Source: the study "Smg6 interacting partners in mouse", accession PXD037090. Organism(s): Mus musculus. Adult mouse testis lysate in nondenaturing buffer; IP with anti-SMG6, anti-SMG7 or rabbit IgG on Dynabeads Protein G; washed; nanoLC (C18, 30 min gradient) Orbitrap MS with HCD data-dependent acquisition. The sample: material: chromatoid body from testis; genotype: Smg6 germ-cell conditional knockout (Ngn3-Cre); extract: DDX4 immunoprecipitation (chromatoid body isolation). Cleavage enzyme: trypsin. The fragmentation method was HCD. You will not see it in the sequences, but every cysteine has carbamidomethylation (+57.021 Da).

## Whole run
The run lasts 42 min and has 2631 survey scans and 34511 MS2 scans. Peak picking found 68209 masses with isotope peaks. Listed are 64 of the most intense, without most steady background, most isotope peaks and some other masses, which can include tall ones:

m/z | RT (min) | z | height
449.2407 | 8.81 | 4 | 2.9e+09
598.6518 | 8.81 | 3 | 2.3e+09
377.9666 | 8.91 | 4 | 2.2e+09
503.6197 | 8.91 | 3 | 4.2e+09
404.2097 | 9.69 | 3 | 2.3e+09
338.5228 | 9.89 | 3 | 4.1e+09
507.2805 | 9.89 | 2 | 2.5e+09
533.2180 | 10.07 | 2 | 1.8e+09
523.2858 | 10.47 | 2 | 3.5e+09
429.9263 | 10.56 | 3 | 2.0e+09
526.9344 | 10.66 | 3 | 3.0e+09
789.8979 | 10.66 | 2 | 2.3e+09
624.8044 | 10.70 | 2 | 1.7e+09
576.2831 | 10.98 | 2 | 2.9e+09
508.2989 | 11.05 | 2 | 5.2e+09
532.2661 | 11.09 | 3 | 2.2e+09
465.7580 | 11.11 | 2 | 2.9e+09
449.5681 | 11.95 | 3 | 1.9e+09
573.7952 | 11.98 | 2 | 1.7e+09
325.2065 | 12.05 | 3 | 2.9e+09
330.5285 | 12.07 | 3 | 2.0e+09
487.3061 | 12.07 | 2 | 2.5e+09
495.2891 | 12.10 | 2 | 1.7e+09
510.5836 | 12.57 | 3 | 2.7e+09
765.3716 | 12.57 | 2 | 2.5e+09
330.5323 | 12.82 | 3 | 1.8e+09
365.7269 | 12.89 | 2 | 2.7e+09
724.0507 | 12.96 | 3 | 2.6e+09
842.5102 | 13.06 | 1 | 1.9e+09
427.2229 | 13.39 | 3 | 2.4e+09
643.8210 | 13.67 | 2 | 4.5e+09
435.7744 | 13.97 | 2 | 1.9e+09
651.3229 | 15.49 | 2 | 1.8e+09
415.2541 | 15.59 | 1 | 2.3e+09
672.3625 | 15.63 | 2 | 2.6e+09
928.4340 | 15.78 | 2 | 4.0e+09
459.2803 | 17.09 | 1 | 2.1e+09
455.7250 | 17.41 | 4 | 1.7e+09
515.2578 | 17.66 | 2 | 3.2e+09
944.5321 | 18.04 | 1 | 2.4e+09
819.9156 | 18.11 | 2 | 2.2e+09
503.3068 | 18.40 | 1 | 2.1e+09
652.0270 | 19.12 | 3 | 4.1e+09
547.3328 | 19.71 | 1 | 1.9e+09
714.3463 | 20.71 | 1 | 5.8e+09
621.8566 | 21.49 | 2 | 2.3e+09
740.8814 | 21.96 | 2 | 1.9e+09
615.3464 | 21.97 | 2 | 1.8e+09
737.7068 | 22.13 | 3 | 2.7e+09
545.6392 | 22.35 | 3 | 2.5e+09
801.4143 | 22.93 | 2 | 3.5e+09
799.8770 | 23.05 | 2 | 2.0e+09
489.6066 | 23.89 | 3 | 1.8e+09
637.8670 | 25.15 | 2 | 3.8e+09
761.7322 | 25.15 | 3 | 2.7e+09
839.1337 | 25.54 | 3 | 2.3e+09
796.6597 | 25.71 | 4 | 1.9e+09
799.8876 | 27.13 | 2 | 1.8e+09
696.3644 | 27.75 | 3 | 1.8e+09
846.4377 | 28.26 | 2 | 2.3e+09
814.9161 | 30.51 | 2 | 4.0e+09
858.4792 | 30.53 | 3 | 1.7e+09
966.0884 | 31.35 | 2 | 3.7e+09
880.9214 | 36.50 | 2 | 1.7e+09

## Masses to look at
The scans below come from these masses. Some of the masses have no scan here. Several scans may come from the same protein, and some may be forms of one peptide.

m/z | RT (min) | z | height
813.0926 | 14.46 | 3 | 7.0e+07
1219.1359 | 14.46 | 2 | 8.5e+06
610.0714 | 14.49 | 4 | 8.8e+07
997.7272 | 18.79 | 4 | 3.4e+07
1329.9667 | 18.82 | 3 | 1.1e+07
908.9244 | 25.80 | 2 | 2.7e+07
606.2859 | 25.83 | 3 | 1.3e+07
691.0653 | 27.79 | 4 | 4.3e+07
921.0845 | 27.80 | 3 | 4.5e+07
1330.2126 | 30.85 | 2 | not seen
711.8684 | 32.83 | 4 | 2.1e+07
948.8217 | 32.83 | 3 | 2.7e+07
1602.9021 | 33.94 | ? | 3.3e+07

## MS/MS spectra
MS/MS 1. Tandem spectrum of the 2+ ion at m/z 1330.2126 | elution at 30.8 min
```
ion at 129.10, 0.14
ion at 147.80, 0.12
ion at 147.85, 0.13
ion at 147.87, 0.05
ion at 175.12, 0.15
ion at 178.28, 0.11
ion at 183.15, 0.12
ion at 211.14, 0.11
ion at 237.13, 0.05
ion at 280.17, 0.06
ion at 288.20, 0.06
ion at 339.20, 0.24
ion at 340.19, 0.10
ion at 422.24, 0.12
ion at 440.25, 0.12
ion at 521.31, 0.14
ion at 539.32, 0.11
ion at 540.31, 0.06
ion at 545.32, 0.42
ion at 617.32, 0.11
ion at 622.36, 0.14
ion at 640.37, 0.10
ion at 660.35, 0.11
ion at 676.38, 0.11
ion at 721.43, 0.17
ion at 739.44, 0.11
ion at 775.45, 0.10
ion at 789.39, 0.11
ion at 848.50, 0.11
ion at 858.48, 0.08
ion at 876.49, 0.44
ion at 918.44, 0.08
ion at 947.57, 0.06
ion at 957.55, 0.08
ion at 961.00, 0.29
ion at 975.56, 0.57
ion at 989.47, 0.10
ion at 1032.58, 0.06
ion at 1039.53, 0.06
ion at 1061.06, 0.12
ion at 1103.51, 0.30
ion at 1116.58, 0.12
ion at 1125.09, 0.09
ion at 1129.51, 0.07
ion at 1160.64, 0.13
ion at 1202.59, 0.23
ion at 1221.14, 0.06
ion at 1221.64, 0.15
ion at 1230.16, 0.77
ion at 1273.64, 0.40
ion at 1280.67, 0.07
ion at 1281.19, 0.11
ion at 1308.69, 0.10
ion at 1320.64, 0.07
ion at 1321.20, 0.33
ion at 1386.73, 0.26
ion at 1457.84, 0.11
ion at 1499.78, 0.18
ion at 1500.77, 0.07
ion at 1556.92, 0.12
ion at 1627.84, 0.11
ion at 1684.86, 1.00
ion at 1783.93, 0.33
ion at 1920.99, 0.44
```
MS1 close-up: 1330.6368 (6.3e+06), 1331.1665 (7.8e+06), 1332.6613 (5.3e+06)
What each peak is: 1684.86 (y15); 1230.16 (y22++); 975.56 (b9); 1920.99 (y17); 876.49 (b8); 545.32 (y4); 1273.64 (y11); 1321.20 (parent-H2O++); 1783.93 (y16); 1103.51 (y9); 961.00 (y17++); 339.20 (internal PIQ); 1202.59 (y10); 1499.78 (y13); 721.43 (b7-H2O); 1221.64 (y22-NH3++); 175.12 (y1); 521.31 (b5-H2O); 622.36 (b6-H2O); 1160.64 (b11); 183.15 (internal PI-CO); 1061.06 (y19++); 1116.58 (y20-NH3++); 440.25 (internal TPIQ); 1556.92 (b15); 789.39 (y6); 848.50 (a8); 739.44 (b7); 660.35 (y5); 539.32 (b5); 1627.84 (y14); 676.38 (internal PIQTVH); 1457.84 (b14); 211.14 (internal PI); 640.37 (b6); 989.47 (y8); 1125.09 (y20++); 957.55 (b9-H2O); 918.44 (y7); 858.48 (b8-H2O); 1280.67 (y23++); 947.57 (a9); 288.20 (y2); 1032.58 (b10); 1221.14 (y22-H2O++); 280.17 (b3-H2O); 237.13 (internal VH)
First choice: VTPIQTVHVGQLLAVNAEEDAWLR
Confidence: confident
Next best: none
From: Tudor domain-containing protein 7 (Tdrd7, Q8K1H1)

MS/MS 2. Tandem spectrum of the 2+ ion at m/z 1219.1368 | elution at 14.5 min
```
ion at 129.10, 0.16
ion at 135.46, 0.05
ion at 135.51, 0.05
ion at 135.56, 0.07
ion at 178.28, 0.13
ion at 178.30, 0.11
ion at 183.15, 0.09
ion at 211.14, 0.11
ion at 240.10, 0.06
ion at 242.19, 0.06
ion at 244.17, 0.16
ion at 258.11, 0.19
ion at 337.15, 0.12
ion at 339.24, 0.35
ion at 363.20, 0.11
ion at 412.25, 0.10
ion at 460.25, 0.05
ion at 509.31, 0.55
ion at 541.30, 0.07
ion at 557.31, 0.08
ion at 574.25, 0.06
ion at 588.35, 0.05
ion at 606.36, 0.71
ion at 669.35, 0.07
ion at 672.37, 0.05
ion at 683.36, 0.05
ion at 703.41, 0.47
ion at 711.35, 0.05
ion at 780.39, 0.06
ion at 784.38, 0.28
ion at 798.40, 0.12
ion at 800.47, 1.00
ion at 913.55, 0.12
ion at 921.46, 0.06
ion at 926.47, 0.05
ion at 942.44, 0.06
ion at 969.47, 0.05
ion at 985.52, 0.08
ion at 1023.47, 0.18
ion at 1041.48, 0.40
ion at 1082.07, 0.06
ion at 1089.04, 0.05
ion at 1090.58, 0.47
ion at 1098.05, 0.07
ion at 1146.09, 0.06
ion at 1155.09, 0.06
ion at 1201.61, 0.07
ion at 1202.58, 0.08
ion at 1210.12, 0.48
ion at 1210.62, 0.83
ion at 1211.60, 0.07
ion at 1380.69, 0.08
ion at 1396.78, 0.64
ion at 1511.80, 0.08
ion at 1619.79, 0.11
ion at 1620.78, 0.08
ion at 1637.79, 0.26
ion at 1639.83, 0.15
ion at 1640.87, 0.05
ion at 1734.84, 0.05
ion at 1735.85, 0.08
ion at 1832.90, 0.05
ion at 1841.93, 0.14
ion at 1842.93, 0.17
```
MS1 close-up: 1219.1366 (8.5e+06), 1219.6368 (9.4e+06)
What each peak is: 800.47 (y8); 1210.62 (parent-NH3++); 606.36 (y6); 1396.78 (y13); 509.31 (y5); 1210.12 (parent-H2O++); 703.41 (y7); 1090.58 (y20++); 1041.48 (b9); 339.24 (internal PLK); 1637.79 (b14); 258.11 (b2); 1023.47 (b9-H2O); 1842.93 (y17 iso1); 244.17 (y2); 129.10 (y1-H2O); 1841.93 (y17); 798.40 (b7); 913.55 (y9); 337.15 (b3-H2O); 363.20 (internal PPPA); 1619.79 (b14-H2O); 211.14 (internal PL); 412.25 (y4); 183.15 (internal PL-CO); 557.31 (internal PPPPPA); 985.52 (y18++); 1511.80 (y14); 1620.78 (b14-NH3); 1735.85 (b15 iso1); 669.35 (internal PLKSDQ); 541.30 (internal PLKSD); 921.46 (y17++); 240.10 (b2-H2O); 780.39 (b7-H2O); 1146.09 (b21++); 1082.07 (y20-NH3++); 242.19 (internal LK); 1734.84 (b15); 926.47 (b8); 1089.04 (b20-NH3++); 683.36 (b6); 460.25 (internal PPPPA)
First choice: EQPLKSDQDPEKELPPPPPAPK
Confidence: confident
Next best: none
From: Tudor domain-containing protein 7 (Tdrd7, Q8K1H1)

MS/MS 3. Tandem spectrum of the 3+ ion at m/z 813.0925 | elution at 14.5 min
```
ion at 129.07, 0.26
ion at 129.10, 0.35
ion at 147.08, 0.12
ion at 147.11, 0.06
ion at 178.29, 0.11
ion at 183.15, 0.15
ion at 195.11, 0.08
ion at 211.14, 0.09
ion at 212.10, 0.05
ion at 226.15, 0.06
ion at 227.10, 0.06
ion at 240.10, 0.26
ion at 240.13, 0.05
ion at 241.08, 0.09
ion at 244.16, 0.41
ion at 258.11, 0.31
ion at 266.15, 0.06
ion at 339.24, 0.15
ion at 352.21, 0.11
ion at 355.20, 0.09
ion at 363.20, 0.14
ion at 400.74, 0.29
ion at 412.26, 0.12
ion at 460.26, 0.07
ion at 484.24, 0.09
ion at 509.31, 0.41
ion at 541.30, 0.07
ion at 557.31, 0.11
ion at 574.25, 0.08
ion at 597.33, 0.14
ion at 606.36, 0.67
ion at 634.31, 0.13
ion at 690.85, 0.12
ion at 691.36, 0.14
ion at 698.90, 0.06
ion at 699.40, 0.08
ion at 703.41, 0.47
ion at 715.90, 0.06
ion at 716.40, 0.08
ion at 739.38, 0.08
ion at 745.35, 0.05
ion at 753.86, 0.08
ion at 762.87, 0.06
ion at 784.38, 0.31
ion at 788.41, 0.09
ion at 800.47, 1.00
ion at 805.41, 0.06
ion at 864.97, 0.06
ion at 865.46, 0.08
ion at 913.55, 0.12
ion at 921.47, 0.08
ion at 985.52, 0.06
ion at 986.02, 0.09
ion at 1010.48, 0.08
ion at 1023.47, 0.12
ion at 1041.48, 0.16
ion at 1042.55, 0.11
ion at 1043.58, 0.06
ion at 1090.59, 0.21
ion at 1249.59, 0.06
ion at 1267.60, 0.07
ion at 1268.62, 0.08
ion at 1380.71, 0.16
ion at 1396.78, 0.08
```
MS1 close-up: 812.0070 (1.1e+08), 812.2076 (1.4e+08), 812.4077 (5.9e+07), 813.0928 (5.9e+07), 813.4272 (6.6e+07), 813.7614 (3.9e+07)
The same neutral mass as scan 2, at another charge and at about the same time. The peaks in common include that scan's y6, y7, y8, y9, y13, y17++, y18++ and y20++.
What each peak is: 800.47 (y8); 606.36 (y6); 703.41 (y7); 244.16 (y2); 509.31 (y5); 129.10 (y1-H2O); 258.11 (b2); 400.74 (y8++); 240.10 (b2-H2O); 1090.59 (y20++); 1041.48 (b9); 183.15 (internal PL-CO); 339.24 (internal PLK); 597.33 (internal PEKEL); 363.20 (internal PPPA); 913.55 (y9); 1023.47 (b9-H2O); 412.26 (y4); 557.31 (internal PPPPPA); 352.21 (y7++); 986.02 (y18++ iso1); 484.24 (internal PEKE); 241.08 (b2-NH3); 355.20 (internal PEK); 211.14 (internal PL); 921.47 (y17++); 195.11 (internal PP); 753.86 (b13-H2O++); 1396.78 (y13); 699.40 (y13++ iso1); 460.26 (internal PPPPA); 541.30 (internal PLKSD); 227.10 (internal PE); 147.11 (y1); 226.15 (y2-H2O); 985.52 (y18++); 266.15 (internal PPA); 762.87 (b13++); 698.90 (y13++)
First choice: EQPLKSDQDPEKELPPPPPAPK
Confidence: confident
Next best: none
From: Tudor domain-containing protein 7 (Tdrd7, Q8K1H1)

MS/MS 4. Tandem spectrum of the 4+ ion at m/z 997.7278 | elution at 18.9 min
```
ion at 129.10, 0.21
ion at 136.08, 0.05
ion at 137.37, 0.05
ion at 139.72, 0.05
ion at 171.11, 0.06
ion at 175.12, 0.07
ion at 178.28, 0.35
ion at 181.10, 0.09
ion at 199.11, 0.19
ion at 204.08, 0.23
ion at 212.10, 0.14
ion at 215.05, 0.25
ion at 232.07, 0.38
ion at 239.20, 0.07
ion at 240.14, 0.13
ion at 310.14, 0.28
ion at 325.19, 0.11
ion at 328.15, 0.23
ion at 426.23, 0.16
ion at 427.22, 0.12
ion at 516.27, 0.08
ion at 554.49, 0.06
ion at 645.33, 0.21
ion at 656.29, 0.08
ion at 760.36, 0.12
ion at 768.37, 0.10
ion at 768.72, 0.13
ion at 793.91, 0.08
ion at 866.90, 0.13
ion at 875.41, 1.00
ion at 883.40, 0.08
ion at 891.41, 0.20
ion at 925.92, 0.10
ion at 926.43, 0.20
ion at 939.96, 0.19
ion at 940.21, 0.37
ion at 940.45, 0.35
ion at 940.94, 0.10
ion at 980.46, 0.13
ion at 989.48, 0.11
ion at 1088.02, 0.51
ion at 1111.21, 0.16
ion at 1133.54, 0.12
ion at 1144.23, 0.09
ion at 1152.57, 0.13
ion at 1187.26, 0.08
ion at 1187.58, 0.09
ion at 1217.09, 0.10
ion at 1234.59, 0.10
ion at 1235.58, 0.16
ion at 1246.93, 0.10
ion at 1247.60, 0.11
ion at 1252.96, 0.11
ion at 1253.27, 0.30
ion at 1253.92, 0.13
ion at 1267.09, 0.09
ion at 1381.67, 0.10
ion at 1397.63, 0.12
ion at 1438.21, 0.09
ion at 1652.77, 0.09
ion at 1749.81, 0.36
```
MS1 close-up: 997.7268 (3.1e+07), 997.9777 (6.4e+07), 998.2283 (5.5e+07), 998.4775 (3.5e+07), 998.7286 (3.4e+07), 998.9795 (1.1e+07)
What each peak is: 875.41 (y15++); 1088.02 (y19++); 232.07 (b2); 940.21 (y33++++ iso1); 1749.81 (y15); 940.45 (y33++++ iso2); 310.14 (internal PTE-H2O); 328.15 (internal PTE); 204.08 (a2); 645.33 (y5); 891.41 (y7); 939.96 (y33++++); 199.11 (internal PT); 426.23 (internal PNIT); 1235.58 (y10 iso1); 212.10 (internal PN); 866.90 (y15-NH3++); 1133.54 (y9); 1397.63 (y11); 760.36 (y6); 427.22 (internal PTEV); 1252.96 (y33+++); 325.19 (internal PNI); 1234.59 (y10); 925.92 (y16++); 1217.09 (b22++); 768.37 (y20+++); 181.10 (internal PT-H2O); 1652.77 (y14); 656.29 (internal PTEVND); 175.12 (y1); 171.11 (internal PT-CO); 136.08 (imm Y)
First choice: ACPTEVNDNLNQTVEKPNITPPASYTNKMDEVQNR
Confidence: fairly confident
Next best: none
From: Tudor domain-containing protein 7 (Tdrd7, Q8K1H1)

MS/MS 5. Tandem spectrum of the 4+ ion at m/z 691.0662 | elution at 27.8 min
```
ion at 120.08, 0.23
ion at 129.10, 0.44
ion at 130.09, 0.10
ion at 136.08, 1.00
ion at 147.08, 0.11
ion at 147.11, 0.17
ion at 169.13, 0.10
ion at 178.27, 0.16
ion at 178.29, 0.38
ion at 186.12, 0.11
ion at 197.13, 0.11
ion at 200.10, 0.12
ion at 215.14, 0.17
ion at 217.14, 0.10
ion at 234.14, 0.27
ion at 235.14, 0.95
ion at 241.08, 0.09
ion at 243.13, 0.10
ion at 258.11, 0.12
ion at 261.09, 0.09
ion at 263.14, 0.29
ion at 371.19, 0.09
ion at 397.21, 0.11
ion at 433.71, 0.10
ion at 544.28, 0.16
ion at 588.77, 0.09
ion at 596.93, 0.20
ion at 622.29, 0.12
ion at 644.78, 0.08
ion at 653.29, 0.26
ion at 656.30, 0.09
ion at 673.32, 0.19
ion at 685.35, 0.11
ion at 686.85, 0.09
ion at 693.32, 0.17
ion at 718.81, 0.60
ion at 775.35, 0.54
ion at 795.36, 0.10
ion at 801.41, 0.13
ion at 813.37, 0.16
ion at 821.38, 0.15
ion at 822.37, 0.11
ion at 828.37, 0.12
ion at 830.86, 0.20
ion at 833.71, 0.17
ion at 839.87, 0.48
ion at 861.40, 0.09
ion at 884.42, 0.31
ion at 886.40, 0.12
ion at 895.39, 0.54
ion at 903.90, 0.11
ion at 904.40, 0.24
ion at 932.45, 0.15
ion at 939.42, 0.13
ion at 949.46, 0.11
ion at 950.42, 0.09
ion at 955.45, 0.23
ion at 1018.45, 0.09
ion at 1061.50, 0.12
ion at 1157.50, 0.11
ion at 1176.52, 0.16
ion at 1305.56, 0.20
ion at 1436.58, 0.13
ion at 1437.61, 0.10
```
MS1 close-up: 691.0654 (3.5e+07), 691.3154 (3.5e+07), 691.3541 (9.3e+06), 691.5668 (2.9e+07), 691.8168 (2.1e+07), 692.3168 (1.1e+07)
What each peak is: 136.08 (imm Y); 235.14 (a2); 718.81 (y11++); 775.35 (y12++); 895.39 (y14-NH3++); 839.87 (y13++); 129.10 (y1-H2O); 884.42 (b8); 263.14 (b2); 234.14 (y2); 653.29 (y10++); 904.40 (y14++ iso1); 120.08 (imm F); 955.45 (b9); 830.86 (y13-H2O++); 1305.56 (y10); 673.32 (y5); 147.11 (y1); 833.71 (y21+++); 215.14 (internal EL-CO); 1176.52 (y9); 813.37 (b7); 544.28 (y4); 932.45 (y7); 939.42 (y15++); 801.41 (y6); 258.11 (internal QE); 200.10 (internal AQ); 1061.50 (y8); 903.90 (y14++); 186.12 (internal GK); 397.21 (y3); 1157.50 (y19++); 433.71 (b8-H2O++); 130.09 (y1-NH3); 243.13 (internal EL); 795.36 (b7-H2O); 371.19 (internal QEL); 1018.45 (y17++); 261.09 (internal ME); 588.77 (y9++)
First choice: YVGKDYSAAQELMEDEMKEFYSK
Confidence: confident
Next best: none
From: Tudor domain-containing protein 7 (Tdrd7, Q8K1H1)

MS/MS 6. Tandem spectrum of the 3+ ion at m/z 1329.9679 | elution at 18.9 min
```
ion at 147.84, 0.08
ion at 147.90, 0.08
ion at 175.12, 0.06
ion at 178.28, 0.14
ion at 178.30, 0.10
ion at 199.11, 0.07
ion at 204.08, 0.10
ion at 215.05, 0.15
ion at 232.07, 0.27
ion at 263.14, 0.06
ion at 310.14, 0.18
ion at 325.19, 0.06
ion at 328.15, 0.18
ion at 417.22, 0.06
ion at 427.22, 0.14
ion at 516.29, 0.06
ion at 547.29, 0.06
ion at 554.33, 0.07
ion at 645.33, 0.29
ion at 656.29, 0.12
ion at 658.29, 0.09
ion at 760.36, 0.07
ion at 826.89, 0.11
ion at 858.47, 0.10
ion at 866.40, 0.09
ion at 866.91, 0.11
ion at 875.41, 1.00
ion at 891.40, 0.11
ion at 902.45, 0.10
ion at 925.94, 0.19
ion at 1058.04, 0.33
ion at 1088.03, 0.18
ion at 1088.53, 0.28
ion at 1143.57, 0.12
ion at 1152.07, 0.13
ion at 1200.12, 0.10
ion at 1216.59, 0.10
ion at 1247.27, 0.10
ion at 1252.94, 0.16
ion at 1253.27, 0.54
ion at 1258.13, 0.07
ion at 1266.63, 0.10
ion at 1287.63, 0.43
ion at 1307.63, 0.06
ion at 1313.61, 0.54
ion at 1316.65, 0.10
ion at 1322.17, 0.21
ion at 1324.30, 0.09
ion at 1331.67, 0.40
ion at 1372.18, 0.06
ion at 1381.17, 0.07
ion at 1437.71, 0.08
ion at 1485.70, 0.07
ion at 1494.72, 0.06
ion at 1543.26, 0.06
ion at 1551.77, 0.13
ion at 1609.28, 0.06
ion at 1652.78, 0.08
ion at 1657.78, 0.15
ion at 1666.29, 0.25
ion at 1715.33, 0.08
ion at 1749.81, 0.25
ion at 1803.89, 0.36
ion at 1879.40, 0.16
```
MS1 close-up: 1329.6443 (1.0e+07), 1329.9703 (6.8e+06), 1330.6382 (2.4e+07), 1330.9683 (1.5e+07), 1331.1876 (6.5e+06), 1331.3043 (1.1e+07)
The same neutral mass as scan 4, at another charge and at about the same time. Shared peaks include scan 4's y6, y7, y14, y15, y15++, y16++, y19++ and y33+++.
What each peak is: 875.41 (y15++); 1253.27 (y33+++ iso1); 645.33 (y5); 1088.53 (y19++ iso1); 232.07 (b2); 1749.81 (y15); 925.94 (y16++); 328.15 (internal PTE); 1088.03 (y19++); 310.14 (internal PTE-H2O); 1252.94 (y33+++); 427.22 (internal PTEV); 1152.07 (y20++); 656.29 (internal PTEVND); 1143.57 (y20-NH3++); 866.91 (y15-NH3++); 891.40 (y7); 826.89 (y14++); 204.08 (a2); 1216.59 (y21++); 1316.65 (y23++); 866.40 (y15-H2O++); 1324.30 (parent-NH3+++); 658.29 (b6); 1652.78 (y14); 1437.71 (y25++); 1715.33 (y30++); 760.36 (y6); 199.11 (internal PT); 516.29 (y4); 175.12 (y1); 1372.18 (y24-NH3++); 325.19 (internal PNI); 417.22 (y3)
First choice: ACPTEVNDNLNQTVEKPNITPPASYTNKMDEVQNR
Confidence: confident
Next best: none
From: Tudor domain-containing protein 7 (Tdrd7, Q8K1H1)

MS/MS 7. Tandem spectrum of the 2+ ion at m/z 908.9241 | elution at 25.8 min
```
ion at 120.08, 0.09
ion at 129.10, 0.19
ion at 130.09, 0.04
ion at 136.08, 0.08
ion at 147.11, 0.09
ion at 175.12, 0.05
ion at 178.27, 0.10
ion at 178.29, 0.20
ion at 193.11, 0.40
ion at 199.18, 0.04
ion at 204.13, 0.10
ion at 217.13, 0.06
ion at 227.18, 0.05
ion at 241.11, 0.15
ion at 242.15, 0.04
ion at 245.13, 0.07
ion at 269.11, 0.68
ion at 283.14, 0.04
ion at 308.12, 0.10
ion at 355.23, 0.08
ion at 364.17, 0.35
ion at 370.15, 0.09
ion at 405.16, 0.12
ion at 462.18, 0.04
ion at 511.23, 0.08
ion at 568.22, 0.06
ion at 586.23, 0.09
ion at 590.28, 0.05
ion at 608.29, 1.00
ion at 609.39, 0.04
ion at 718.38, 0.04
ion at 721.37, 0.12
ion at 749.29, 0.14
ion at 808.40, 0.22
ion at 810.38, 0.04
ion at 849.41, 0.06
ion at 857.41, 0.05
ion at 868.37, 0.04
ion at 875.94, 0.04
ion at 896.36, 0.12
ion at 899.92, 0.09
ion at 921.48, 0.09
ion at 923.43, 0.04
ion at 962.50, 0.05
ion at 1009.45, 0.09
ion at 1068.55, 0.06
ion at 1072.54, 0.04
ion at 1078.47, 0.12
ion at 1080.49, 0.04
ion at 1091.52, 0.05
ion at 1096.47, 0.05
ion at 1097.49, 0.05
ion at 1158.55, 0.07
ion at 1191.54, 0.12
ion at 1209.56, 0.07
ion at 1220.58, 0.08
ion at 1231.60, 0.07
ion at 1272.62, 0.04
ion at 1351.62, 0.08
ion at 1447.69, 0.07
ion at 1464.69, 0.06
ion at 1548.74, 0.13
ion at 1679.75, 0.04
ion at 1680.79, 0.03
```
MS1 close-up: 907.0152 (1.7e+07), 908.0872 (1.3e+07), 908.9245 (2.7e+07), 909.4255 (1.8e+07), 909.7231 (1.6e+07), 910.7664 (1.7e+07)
What each peak is: 608.29 (y5); 269.11 (b2); 364.17 (y3); 808.40 (y7); 129.10 (y1-H2O); 241.11 (a2); 749.29 (b6); 1548.74 (y13); 1191.54 (b10-H2O); 896.36 (b7); 1078.47 (b9-H2O); 405.16 (internal PFC); 721.37 (y6); 204.13 (y2); 899.92 (parent-H2O++); 586.23 (b5); 370.15 (b3); 1009.45 (b8); 147.11 (y1); 921.48 (y8); 120.08 (imm F); 136.08 (imm Y); 511.23 (y4); 1231.60 (y10); 245.13 (internal PF); 1447.69 (y12); 1209.56 (b10); 568.22 (b5-H2O); 1068.55 (y9); 217.13 (internal PF-CO); 1096.47 (b9); 130.09 (y1-NH3); 868.37 (a7); 462.18 (internal PFCG)
First choice: HMTSEYFISLPFCGK
Confidence: confident
Next best: none
From: Tudor domain-containing protein 7 (Tdrd7, Q8K1H1)

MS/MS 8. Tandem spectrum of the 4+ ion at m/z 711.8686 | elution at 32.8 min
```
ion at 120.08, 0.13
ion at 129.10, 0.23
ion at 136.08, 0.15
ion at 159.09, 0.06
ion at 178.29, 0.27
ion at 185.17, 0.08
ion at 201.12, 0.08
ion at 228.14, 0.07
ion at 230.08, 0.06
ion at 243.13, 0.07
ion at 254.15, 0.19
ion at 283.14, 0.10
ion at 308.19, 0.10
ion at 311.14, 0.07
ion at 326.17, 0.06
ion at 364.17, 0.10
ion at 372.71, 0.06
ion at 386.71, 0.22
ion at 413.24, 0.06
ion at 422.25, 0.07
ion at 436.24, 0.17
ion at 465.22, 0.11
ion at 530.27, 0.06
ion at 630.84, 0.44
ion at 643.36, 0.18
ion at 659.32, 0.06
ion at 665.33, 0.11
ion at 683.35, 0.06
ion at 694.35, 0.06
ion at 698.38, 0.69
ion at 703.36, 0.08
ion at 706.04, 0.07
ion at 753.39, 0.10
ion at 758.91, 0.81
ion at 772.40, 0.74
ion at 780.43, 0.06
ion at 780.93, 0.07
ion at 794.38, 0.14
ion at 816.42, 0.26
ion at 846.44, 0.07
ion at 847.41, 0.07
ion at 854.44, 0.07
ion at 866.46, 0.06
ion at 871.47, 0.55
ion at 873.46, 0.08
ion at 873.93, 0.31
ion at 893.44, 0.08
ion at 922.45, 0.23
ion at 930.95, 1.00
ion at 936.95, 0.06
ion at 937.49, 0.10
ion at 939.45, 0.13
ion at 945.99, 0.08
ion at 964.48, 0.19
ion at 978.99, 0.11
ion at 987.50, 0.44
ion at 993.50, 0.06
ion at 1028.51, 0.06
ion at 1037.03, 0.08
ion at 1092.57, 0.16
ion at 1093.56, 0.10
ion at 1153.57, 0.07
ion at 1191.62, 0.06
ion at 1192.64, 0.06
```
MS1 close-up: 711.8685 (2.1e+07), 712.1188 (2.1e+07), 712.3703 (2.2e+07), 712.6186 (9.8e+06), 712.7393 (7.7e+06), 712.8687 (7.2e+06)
What each peak is: 930.95 (y17++); 758.91 (y14++); 772.40 (b7); 871.47 (b8); 987.50 (y18++); 873.93 (y16++); 816.42 (y15++); 129.10 (y1-H2O); 922.45 (y17-NH3++); 386.71 (b7++); 964.48 (y9); 643.36 (b6); 436.24 (b8++); 1092.57 (y10); 794.38 (y7); 665.33 (y6); 465.22 (y4); 978.99 (y18-NH3++); 364.17 (y3); 893.44 (y8); 201.12 (internal SL); 1037.03 (y19++); 228.14 (internal LN); 854.44 (b8-NH3); 243.13 (internal LE); 230.08 (internal ND); 326.17 (internal PDL); 1028.51 (y19-NH3++); 530.27 (b5)
First choice: CKLAGLEVLNDDPDLVKAVESLTCGK
Confidence: confident
Next best: none
From: Tudor domain-containing protein 7 (Tdrd7, Q8K1H1)

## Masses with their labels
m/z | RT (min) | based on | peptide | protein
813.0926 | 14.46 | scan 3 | EQPLKSDQDPEKELPPPPPAPK | Tdrd7
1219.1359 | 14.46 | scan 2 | EQPLKSDQDPEKELPPPPPAPK | Tdrd7
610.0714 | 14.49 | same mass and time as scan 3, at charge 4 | EQPLKSDQDPEKELPPPPPAPK | Tdrd7
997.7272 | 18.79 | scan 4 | ACPTEVNDNLNQTVEKPNITPPASYTNKMDEVQNR | Tdrd7
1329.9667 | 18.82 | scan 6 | ACPTEVNDNLNQTVEKPNITPPASYTNKMDEVQNR | Tdrd7
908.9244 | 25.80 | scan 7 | HMTSEYFISLPFCGK | Tdrd7
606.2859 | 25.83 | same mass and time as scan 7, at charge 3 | HMTSEYFISLPFCGK | Tdrd7
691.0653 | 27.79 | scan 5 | YVGKDYSAAQELMEDEMKEFYSK | Tdrd7
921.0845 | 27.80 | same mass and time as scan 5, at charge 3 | YVGKDYSAAQELMEDEMKEFYSK | Tdrd7
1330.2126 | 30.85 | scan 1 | VTPIQTVHVGQLLAVNAEEDAWLR | Tdrd7
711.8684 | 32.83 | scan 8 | CKLAGLEVLNDDPDLVKAVESLTCGK | Tdrd7
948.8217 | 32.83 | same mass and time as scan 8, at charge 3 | CKLAGLEVLNDDPDLVKAVESLTCGK | Tdrd7
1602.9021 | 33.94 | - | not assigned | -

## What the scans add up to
- Scans 1, 2, 3, 4, 5, 6, 7 and 8: 6 peptides of Tudor domain-containing protein 7 (Tdrd7, Q8K1H1). These scans cover residues 195-229, 293-314, 470-492, 496-519, 565-590 and 682-696 of its 1086 residues.